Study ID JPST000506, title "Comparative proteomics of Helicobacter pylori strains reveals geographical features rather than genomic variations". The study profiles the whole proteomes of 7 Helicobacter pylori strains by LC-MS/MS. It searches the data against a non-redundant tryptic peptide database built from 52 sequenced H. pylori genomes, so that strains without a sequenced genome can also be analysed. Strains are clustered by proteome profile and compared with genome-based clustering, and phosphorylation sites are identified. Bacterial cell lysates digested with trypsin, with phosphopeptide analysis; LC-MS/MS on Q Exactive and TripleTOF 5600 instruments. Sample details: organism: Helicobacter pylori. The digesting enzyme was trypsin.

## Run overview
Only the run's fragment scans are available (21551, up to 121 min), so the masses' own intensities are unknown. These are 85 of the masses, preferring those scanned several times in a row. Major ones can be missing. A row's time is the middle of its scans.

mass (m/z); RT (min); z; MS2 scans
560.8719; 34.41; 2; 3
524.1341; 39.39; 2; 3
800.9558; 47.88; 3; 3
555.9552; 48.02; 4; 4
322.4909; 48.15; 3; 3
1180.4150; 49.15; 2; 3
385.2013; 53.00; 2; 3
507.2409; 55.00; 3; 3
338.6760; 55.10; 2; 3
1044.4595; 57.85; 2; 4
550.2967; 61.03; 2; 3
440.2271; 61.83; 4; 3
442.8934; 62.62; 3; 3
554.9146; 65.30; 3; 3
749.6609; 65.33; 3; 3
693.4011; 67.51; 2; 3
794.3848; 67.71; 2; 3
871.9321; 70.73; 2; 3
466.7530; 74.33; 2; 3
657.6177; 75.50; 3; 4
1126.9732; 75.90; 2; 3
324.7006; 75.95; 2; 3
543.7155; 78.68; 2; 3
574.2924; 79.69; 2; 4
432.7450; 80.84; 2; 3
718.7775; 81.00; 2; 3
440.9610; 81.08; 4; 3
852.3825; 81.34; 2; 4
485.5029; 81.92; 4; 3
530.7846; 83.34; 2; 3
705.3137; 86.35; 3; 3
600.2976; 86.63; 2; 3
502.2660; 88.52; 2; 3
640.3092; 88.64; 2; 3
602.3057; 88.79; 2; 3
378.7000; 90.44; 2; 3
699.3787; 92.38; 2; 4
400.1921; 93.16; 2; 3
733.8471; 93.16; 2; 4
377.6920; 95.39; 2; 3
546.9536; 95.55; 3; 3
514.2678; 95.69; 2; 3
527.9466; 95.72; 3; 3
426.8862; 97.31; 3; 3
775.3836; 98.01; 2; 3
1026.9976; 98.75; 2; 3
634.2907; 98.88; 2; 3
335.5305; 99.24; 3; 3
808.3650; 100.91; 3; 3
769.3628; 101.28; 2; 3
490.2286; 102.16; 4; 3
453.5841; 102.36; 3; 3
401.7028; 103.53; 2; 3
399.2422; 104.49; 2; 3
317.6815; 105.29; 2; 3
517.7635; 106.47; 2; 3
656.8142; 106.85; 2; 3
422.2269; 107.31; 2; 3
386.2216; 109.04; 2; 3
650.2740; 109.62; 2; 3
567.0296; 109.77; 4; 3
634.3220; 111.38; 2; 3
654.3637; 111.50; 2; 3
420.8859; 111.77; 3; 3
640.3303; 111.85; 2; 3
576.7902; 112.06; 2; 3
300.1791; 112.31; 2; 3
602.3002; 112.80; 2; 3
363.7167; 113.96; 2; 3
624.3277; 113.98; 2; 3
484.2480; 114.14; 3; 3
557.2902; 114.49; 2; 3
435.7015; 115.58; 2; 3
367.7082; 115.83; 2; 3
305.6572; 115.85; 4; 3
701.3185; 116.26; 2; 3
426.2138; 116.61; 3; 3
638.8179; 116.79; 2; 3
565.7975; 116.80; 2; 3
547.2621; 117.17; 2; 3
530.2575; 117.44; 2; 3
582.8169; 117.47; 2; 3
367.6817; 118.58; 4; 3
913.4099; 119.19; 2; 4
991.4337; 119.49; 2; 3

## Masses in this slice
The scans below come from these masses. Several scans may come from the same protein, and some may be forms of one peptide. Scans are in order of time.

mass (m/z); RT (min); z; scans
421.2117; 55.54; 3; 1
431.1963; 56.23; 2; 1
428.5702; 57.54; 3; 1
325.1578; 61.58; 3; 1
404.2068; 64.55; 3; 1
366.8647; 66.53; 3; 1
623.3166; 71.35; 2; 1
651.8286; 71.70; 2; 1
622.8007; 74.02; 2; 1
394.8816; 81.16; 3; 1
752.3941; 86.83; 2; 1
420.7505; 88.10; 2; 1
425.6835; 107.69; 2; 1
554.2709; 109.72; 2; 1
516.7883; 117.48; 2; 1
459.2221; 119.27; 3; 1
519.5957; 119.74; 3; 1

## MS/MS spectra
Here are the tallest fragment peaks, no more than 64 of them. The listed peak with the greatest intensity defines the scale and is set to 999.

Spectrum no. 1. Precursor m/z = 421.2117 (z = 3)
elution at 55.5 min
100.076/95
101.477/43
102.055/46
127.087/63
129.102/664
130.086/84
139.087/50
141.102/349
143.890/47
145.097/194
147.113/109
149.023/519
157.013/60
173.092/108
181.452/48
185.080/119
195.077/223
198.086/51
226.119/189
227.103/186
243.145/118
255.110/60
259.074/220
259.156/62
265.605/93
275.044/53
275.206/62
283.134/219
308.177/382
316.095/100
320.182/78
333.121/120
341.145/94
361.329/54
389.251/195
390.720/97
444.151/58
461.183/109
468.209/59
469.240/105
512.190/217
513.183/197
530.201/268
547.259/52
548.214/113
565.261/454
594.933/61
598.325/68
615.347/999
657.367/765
Rank 1: QM[+15.9949]GQSVPENKK [99%]
What each peak is: [(102.055, "imm. E"), (129.102, "y1-H2O"), (130.086, "y1-NH3"), (147.113, "y1"), (259.074, "b2-NH3"), (275.206, "y2"), (308.177, "y5²⁺"), (316.095, "b3-NH3"), (333.121, "b3"), (341.145, "PEN internal"), (389.251, "y3"), (444.151, "b4-NH3"), (461.183, "b4"), (469.240, "PENK internal"), (530.201, "b5-H2O"), (548.214, "b5"), (598.325, "y5-NH3"), (615.347, "y5")]

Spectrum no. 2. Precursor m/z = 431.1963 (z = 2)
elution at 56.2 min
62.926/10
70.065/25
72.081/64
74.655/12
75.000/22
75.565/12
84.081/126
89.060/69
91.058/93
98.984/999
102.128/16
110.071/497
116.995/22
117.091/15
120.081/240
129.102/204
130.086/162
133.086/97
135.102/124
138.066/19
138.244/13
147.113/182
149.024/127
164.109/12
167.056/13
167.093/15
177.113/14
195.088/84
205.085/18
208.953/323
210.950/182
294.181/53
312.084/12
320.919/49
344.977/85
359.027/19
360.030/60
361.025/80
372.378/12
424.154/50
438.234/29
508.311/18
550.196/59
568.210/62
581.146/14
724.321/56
Rank 1: HGNDGSFK [98%]
What each peak is: [(84.081, "imm. K-NH3"), (110.071, "imm. H"), (120.081, "imm. F"), (129.102, "y1-H2O"), (130.086, "y1-NH3"), (147.113, "y1"), (167.093, "a2"), (195.088, "b2"), (294.181, "y2"), (424.154, "b4"), (438.234, "y4"), (550.196, "b6-H2O"), (568.210, "b6"), (724.321, "y7")]

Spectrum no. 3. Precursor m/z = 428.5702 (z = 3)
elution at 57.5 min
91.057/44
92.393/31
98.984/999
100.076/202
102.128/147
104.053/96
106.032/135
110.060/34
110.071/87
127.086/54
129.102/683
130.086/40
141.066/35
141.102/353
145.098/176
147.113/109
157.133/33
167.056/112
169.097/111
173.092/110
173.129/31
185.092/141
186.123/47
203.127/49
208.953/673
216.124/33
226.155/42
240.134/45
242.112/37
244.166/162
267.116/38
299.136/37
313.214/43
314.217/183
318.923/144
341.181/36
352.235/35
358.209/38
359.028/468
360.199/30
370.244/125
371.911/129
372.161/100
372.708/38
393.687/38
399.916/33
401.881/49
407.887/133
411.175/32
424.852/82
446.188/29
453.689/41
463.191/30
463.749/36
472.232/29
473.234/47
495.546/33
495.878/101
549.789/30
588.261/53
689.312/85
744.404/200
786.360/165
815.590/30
Rank 1: [+57.0215]-KAIKPTDDNPK [20%] or K[+57.0215]AIKPTDDNPK [15%]
Too few site-determining ions to place the modification firmly.
What each peak is for the first candidate: [(129.102, "y1-H2O"), (130.086, "y1-NH3"), (147.113, "y1"), (186.123, "b1"), (226.155, "y2-H2O"), (240.134, "b2-NH3"), (244.166, "y2"), (341.181, "y3-NH3"), (352.235, "b3-H2O"), (358.209, "y3"), (370.244, "b3"), (393.687, "y7²⁺"), (463.749, "b8²⁺"), (473.234, "y4"), (549.789, "y10²⁺"), (588.261, "y5"), (689.312, "y6"), (786.360, "y7")]

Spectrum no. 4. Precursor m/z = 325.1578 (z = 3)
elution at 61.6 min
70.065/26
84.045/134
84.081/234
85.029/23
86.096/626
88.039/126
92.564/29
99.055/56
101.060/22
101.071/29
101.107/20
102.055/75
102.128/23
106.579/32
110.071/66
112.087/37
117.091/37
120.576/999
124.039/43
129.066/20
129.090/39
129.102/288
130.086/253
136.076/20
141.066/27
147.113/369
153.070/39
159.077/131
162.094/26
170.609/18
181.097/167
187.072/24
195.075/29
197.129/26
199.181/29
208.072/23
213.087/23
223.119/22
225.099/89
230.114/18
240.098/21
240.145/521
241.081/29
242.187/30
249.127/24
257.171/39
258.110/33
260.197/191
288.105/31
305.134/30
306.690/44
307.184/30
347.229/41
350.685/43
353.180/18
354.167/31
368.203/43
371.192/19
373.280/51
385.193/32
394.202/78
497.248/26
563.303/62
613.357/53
Rank 1: DASHSESLK [99%]
What each peak is: [(84.045, "imm. E-H2O"), (84.081, "imm. K-NH3"), (86.096, "imm. L/I"), (88.039, "a1"), (101.107, "imm. K"), (102.055, "imm. E"), (110.071, "imm. H"), (129.102, "y1-H2O"), (130.086, "y1-NH3"), (147.113, "y1"), (159.077, "a2"), (187.072, "b2"), (242.187, "y2-H2O"), (260.197, "y2"), (347.229, "y3"), (350.685, "y6²⁺"), (385.193, "y7-H2O²⁺"), (394.202, "y7²⁺"), (563.303, "y5")]

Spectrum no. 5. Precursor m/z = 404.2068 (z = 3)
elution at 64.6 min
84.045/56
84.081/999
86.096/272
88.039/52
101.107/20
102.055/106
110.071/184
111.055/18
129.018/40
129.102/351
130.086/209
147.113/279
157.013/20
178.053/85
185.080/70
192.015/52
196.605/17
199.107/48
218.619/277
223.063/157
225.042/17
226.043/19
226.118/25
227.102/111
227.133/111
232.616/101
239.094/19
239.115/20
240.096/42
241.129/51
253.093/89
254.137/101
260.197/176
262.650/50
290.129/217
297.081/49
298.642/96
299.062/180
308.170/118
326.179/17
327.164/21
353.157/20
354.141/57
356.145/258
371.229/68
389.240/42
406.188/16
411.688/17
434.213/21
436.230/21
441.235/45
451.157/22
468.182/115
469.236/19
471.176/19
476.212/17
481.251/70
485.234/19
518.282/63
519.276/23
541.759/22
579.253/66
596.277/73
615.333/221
Rank 1: [+42.0106]-M[+15.9949]FELDKELK [20%] or ENGYTKEELK [5%]
More than one peptide fits the precursor and some of the fragments.
What each peak is for the first candidate: [(84.045, "imm. E-H2O"), (84.081, "imm. K-NH3"), (86.096, "imm. L/I"), (88.039, "imm. D"), (101.107, "imm. K"), (102.055, "imm. E"), (129.102, "y1-H2O"), (130.086, "y1-NH3"), (147.113, "y1"), (260.197, "y2"), (308.170, "y5-NH3²⁺"), (371.229, "y3-H2O"), (389.240, "y3"), (411.688, "b6²⁺"), (476.212, "b7²⁺"), (579.253, "b4"), (615.333, "y5-NH3")]

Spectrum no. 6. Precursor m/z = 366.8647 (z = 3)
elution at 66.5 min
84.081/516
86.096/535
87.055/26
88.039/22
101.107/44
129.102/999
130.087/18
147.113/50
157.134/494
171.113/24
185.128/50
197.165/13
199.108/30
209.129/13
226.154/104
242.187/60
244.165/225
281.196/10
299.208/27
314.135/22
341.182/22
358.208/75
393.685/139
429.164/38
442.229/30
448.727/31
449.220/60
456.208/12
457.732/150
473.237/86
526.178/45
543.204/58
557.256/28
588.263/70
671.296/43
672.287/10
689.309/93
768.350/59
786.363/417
Rank 1: AIKPTDDNPK [99%]
What each peak is: [(84.081, "imm. K-NH3"), (86.096, "imm. L/I"), (87.055, "imm. N"), (88.039, "imm. D"), (101.107, "imm. K"), (129.102, "y1-H2O"), (130.087, "y1-NH3"), (147.113, "y1"), (157.134, "a2"), (171.113, "PT-CO internal"), (185.128, "b2"), (199.108, "PT internal"), (226.154, "y2-H2O"), (242.187, "IK internal"), (244.165, "y2"), (314.135, "PTD internal"), (341.182, "y3-NH3"), (358.208, "y3"), (393.685, "y7²⁺"), (429.164, "PTDD internal"), (442.229, "KPTD internal"), (448.727, "y8-H2O²⁺"), (449.220, "y8-NH3²⁺"), (456.208, "y4-NH3"), (457.732, "y8²⁺"), (473.237, "y4"), (543.204, "PTDDN internal"), (588.263, "y5"), (671.296, "y6-H2O"), (672.287, "y6-NH3"), (689.309, "y6"), (768.350, "y7-H2O"), (786.363, "y7")]

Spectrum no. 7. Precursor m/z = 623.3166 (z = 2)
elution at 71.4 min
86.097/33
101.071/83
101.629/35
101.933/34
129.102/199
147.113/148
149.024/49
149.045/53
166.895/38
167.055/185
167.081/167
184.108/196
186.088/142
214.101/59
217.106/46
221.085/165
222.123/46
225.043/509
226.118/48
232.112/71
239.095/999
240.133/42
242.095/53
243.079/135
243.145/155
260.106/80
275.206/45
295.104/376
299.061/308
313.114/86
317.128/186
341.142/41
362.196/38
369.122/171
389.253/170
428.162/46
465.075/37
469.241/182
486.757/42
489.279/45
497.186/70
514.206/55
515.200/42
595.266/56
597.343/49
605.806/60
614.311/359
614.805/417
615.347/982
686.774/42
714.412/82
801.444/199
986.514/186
Against scan 1, this peptide measures about 15.99 Da lighter. The peaks in common include scan 1's y1, y2, y3 and y5. Shifted by that mass: scan 1's b3 to 317.128.
Rank 1: QMGQSVPENKK [99%]
What each peak is: [(101.071, "a1"), (129.102, "y1-H2O"), (147.113, "y1"), (186.088, "GQ internal"), (232.112, "a2"), (242.095, "b2-H2O"), (243.079, "b2-NH3"), (243.145, "NK internal"), (260.106, "b2"), (275.206, "y2"), (317.128, "b3"), (389.253, "y3"), (428.162, "b4-NH3"), (469.241, "PENK internal"), (514.206, "b5-H2O"), (597.343, "y5-H2O"), (614.311, "p-H2O²⁺"), (614.805, "p-NH3²⁺"), (615.347, "y5"), (714.412, "y6"), (801.444, "y7"), (986.514, "y9")]

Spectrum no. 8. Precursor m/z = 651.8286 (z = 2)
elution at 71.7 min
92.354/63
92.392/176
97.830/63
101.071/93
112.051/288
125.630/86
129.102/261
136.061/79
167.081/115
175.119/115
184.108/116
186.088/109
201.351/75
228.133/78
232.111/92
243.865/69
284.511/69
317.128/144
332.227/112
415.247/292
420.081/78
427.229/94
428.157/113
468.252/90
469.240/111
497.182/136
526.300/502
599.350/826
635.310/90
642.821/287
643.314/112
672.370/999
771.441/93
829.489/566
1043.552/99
Against scan 7, the neutral mass is about 57.02 Da heavier. The peaks in common include scan 7's b3. Shifted by that mass: that scan's y2 to 332.227, y5 to 672.370, y6 to 771.441, y9 to 1043.552.
Rank 1: QMGQSVPENK[+57.0215]K [65%] or QMGQSVPE[+57.0215]NKK [10%]
Too few site-determining ions to place the modification firmly.
What each peak is for the first candidate: [(101.071, "a1"), (129.102, "y1-H2O"), (232.111, "a2"), (317.128, "b3"), (332.227, "y2"), (428.157, "b4-NH3"), (642.821, "p-H2O²⁺"), (643.314, "p-NH3²⁺"), (672.370, "y5"), (771.441, "y6"), (1043.552, "y9")]

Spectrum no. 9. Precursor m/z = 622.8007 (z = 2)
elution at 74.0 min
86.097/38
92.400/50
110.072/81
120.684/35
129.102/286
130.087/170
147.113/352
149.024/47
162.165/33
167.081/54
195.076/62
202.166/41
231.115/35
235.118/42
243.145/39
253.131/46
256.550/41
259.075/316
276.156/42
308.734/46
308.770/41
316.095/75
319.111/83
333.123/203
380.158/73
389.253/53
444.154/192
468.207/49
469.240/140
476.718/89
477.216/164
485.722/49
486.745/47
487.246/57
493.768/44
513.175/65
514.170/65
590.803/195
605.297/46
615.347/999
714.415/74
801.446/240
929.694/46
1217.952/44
Compared with scan 1, this peptide measures about 17.03 Da lighter. Shared peaks include that scan's y1, y3 and y5. Moved by the same mass: scan 1's b3 to 316.095, b4 to 444.154.
Rank 1: [-17.0265]-QM[+15.9949]GQSVPENKK [99%]
What each peak is: [(129.102, "y1-H2O"), (130.087, "y1-NH3"), (147.113, "y1"), (195.076, "b2-CH4SO"), (243.145, "NK internal"), (259.075, "b2"), (316.095, "b3"), (333.123, "M[+15.9949]GQ internal"), (380.158, "b4-CH4SO"), (389.253, "y3"), (444.154, "b4"), (469.240, "PENK internal"), (493.768, "y9²⁺"), (513.175, "b5-H2O"), (590.803, "p-CH4SO²⁺"), (615.347, "y5"), (714.415, "y6"), (801.446, "y7")]

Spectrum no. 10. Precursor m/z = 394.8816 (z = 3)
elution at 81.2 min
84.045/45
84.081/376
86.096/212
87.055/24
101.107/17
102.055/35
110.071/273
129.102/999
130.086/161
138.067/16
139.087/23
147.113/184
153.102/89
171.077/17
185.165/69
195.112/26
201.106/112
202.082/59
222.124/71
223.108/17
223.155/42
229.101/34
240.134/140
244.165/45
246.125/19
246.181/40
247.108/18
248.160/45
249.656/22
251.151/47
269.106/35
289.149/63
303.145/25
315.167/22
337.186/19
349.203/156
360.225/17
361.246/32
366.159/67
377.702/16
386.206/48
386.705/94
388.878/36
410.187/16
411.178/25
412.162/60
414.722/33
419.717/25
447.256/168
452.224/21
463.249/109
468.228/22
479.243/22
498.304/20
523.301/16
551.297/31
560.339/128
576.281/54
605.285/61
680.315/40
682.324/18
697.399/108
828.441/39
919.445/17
Rank 1: EKPMHISNVK [99%]
What each peak is: [(84.045, "imm. E-H2O"), (84.081, "imm. K-NH3"), (86.096, "imm. L/I"), (87.055, "imm. N"), (101.107, "imm. K"), (102.055, "a1"), (110.071, "imm. H"), (129.102, "y1-H2O"), (130.086, "y1-NH3"), (147.113, "y1"), (201.106, "PM-CO internal"), (202.082, "SN internal"), (223.155, "HI-CO internal"), (229.101, "PM internal"), (240.134, "b2-H2O"), (246.181, "y2"), (251.151, "HI internal"), (269.106, "MH internal"), (303.145, "b5-H2O²⁺"), (315.167, "ISN internal"), (337.186, "b3-H2O"), (349.203, "y6²⁺"), (360.225, "y3"), (366.159, "PMH internal"), (388.878, "p-H2O³⁺"), (414.722, "y7²⁺"), (447.256, "y4"), (452.224, "HISN internal"), (463.249, "y8²⁺"), (468.228, "b4-H2O"), (479.243, "PMHI internal"), (560.339, "y5"), (605.285, "b5-H2O"), (680.315, "PMHISN internal"), (697.399, "y6"), (828.441, "y7"), (919.445, "b8-H2O")]

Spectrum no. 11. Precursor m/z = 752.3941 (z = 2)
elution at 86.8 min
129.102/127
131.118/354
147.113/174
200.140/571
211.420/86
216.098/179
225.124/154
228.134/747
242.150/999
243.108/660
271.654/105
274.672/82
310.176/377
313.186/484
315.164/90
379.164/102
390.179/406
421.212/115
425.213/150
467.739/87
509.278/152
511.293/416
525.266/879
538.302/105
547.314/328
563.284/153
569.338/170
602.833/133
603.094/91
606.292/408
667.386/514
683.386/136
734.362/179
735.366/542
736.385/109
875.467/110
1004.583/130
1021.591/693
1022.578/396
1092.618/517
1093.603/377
Rank 1: unknown

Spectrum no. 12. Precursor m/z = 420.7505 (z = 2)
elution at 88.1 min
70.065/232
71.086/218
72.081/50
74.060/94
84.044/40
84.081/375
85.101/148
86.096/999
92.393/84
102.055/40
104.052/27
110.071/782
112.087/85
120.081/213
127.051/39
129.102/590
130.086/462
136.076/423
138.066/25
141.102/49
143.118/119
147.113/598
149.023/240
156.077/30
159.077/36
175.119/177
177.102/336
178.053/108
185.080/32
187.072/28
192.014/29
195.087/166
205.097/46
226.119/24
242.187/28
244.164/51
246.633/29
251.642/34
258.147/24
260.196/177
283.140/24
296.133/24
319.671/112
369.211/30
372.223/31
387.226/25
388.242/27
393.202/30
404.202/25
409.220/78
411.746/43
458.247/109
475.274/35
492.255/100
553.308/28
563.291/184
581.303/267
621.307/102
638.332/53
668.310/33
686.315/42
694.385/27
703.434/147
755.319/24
Rank 1: HGTITALK [90%]
What each peak is: [(74.060, "imm. T"), (84.081, "imm. K-NH3"), (86.096, "imm. L/I"), (110.071, "imm. H"), (129.102, "y1-H2O"), (130.086, "y1-NH3"), (147.113, "y1"), (159.077, "GT internal"), (195.087, "b2"), (242.187, "y2-H2O"), (246.633, "b5-H2O²⁺"), (260.196, "y2"), (296.133, "b3"), (387.226, "TITA internal"), (409.220, "b4"), (411.746, "p-H2O²⁺"), (492.255, "b5-H2O"), (553.308, "a6"), (563.291, "b6-H2O"), (581.303, "b6"), (694.385, "b7"), (703.434, "y7")]

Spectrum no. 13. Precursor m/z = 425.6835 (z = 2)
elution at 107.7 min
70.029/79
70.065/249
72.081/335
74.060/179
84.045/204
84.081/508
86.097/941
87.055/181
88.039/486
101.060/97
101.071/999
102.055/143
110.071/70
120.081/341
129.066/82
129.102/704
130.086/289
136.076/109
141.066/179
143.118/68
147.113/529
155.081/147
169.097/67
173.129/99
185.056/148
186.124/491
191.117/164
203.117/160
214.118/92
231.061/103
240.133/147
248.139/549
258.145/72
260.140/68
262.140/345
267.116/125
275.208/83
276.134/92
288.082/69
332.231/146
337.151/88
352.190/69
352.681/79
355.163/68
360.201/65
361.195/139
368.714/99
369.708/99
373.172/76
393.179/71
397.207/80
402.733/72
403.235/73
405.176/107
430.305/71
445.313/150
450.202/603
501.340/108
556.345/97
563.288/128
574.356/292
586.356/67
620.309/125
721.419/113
Rank 1: DN[+0.9840]GIGMDK [98%]
What each peak is: [(84.081, "imm. K-NH3"), (86.097, "imm. L/I"), (88.039, "a1"), (129.102, "y1-H2O"), (130.086, "y1-NH3"), (147.113, "y1"), (231.061, "b2"), (262.140, "y2"), (288.082, "b3"), (393.179, "y3"), (450.202, "y4"), (563.288, "y5"), (620.309, "y6")]

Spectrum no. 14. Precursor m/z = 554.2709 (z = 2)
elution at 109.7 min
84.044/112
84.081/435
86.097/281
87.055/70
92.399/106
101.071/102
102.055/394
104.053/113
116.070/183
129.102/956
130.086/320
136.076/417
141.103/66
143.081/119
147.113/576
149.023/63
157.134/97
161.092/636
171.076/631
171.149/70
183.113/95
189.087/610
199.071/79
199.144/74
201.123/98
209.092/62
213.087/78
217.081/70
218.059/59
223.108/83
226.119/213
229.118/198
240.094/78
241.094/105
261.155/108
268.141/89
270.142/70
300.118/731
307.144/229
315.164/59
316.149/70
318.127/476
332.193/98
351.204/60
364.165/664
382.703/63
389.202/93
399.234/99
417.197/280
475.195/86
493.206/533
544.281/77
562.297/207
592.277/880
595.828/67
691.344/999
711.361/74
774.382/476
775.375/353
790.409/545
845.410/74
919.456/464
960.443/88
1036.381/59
Rank 1: TSQ[+0.9840]VVVEGC[+57.0215]K [99%]
What each peak is: [(84.044, "imm. E-H2O"), (84.081, "imm. K-NH3"), (102.055, "imm. E"), (129.102, "y1-H2O"), (130.086, "y1-NH3"), (147.113, "y1"), (161.092, "a2"), (171.076, "b2-H2O"), (171.149, "VV-CO internal"), (189.087, "b2"), (199.071, "SQ[+0.9840]-H2O internal"), (199.144, "VV internal"), (201.123, "Q[+0.9840]V-CO internal"), (217.081, "SQ[+0.9840] internal"), (218.059, "GC[+57.0215] internal"), (229.118, "Q[+0.9840]V internal"), (300.118, "b3-H2O"), (307.144, "y2"), (316.149, "SQ[+0.9840]V internal"), (318.127, "b3"), (364.165, "y3"), (389.202, "a4"), (417.197, "b4"), (475.195, "y4-H2O"), (493.206, "y4"), (592.277, "y5"), (691.344, "y6"), (790.409, "y7"), (919.456, "y8")]

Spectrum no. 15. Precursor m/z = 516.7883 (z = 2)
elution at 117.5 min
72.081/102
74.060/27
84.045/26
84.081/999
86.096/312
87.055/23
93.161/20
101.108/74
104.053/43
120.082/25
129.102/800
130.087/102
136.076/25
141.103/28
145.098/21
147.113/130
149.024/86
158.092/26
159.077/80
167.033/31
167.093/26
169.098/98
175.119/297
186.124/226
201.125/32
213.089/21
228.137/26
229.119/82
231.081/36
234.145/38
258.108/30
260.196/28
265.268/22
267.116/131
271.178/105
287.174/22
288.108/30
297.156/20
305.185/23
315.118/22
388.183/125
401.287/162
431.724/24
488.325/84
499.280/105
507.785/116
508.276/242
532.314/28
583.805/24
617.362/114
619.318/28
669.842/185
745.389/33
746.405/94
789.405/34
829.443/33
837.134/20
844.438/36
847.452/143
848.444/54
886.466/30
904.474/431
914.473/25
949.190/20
Rank 1: KGTEESLLR [99%]
What each peak is: [(74.060, "imm. T"), (84.045, "imm. E-H2O"), (84.081, "imm. K-NH3"), (86.096, "imm. L/I"), (101.108, "a1"), (158.092, "y1-NH3"), (159.077, "GT internal"), (169.098, "b2-NH3"), (175.119, "y1"), (186.124, "b2"), (201.125, "SL internal"), (271.178, "y2-NH3"), (287.174, "b3"), (401.287, "y3"), (507.785, "p-H2O²⁺"), (508.276, "p-NH3²⁺"), (617.362, "y5"), (746.405, "y6"), (829.443, "y7-H2O"), (847.452, "y7"), (886.466, "y8-H2O"), (904.474, "y8")]

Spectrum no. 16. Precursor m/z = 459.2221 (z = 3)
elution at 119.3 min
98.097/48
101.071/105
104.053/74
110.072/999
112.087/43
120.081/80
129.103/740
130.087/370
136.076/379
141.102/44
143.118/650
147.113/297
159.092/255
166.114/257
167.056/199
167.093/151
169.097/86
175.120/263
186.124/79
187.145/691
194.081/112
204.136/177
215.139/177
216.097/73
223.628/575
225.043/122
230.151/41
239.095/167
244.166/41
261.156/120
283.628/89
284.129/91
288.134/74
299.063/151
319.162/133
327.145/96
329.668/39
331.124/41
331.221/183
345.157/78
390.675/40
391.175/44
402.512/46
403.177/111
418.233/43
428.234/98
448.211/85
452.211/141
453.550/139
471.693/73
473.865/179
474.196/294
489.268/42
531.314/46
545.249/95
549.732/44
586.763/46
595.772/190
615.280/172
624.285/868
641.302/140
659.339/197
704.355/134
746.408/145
Rank 1: KGTWMNPDDRR [99%]
What each peak is: [(104.053, "imm. M"), (112.087, "imm. R-NH3"), (159.092, "imm. W"), (166.114, "y2²⁺"), (169.097, "b2-NH3"), (175.120, "y1"), (186.124, "b2"), (223.628, "y3²⁺"), (327.145, "GTW-H2O internal"), (329.668, "y5²⁺"), (331.221, "y2"), (345.157, "GTW internal"), (428.234, "y3-H2O"), (452.211, "y7²⁺"), (453.550, "p-NH3³⁺"), (545.249, "y8²⁺"), (586.763, "y9-H2O²⁺"), (595.772, "y9²⁺"), (615.280, "y10-H2O²⁺"), (624.285, "y10²⁺"), (641.302, "y5-NH3")]

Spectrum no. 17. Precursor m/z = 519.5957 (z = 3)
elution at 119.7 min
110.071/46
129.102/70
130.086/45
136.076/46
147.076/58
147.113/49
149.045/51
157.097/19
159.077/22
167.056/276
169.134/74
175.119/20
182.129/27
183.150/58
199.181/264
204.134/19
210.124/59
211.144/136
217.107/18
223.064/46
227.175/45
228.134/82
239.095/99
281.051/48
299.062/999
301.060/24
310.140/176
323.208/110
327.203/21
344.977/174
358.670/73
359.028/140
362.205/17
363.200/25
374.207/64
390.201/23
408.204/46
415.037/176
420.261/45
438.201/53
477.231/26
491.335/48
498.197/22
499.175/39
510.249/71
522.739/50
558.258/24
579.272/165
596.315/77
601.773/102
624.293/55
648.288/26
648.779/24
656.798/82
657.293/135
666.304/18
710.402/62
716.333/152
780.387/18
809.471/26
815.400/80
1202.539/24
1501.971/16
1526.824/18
Rank 1: LIQSANDVHSETSR [99%]
What each peak is: [(110.071, "imm. H"), (175.119, "y1"), (199.181, "a2"), (227.175, "b2"), (358.670, "y6²⁺"), (363.200, "y3"), (408.204, "y7²⁺"), (522.739, "y9²⁺"), (558.258, "y10²⁺"), (579.272, "y5"), (601.773, "y11²⁺"), (656.798, "y12-H2O²⁺"), (657.293, "y12-NH3²⁺"), (716.333, "y6"), (815.400, "y7"), (1202.539, "y11")]
Likely interfering peptide: GAVVLPHGTGK, charge 2, m/z 518.30; its peaks: y1 147.113, y2 204.134, b3 228.134, b4 327.203, y4 362.205, y6 596.315

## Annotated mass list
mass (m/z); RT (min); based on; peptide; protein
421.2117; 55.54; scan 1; QM[+15.9949]GQSVPENKK; a variant or close relative of htpG
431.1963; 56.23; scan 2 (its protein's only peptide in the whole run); HGNDGSFK; thrB (rests on one peptide)
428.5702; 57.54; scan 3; [+57.0215]-KAIKPTDDNPK (only a guess); rplX, if the peptide is right
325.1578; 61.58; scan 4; DASHSESLK; htpG
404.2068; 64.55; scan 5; [+42.0106]-M[+15.9949]FELDKELK (only a guess); a variant or close relative of Polynucleotide adenylyltransferase (A0A4Y4XN72), if the peptide is right
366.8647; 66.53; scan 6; AIKPTDDNPK; rplX
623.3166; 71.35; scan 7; QMGQSVPENKK; a variant or close relative of htpG
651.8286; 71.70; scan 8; QMGQSVPENK[+57.0215]K (uncertain); a variant or close relative of htpG, if the peptide is right
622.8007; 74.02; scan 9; [-17.0265]-QM[+15.9949]GQSVPENKK; a variant or close relative of htpG
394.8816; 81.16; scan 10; EKPMHISNVK; rplX
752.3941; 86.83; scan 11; unassigned; -
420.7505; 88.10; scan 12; HGTITALK; Polynucleotide adenylyltransferase (A0A4Y4XN72)
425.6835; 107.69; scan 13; DN[+0.9840]GIGMDK; htpG
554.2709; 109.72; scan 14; TSQ[+0.9840]VVVEGC[+57.0215]K; rplX
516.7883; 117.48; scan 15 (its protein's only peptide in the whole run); KGTEESLLR; Membrane protein (A0A1A9HAR7) (rests on one peptide)
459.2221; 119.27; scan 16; KGTWMNPDDRR; Acetone carboxylase subunit alpha (A0A293S2I2)
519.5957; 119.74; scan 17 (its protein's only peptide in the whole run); LIQSANDVHSETSR; flgL (rests on one peptide)

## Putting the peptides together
- Scans 1, 4, 7, 9 and 13: 3 peptides of Chaperone protein HtpG (htpG, P56116) or of its close relatives. Scan 8 may belong here too.
- Scans 6, 10 and 14: 3 peptides of Large ribosomal subunit protein uL24 (rplX, P56049). These scans cover residues 32-41, 46-55 and 62-71 of its 73 residues. Scan 3 may belong here too.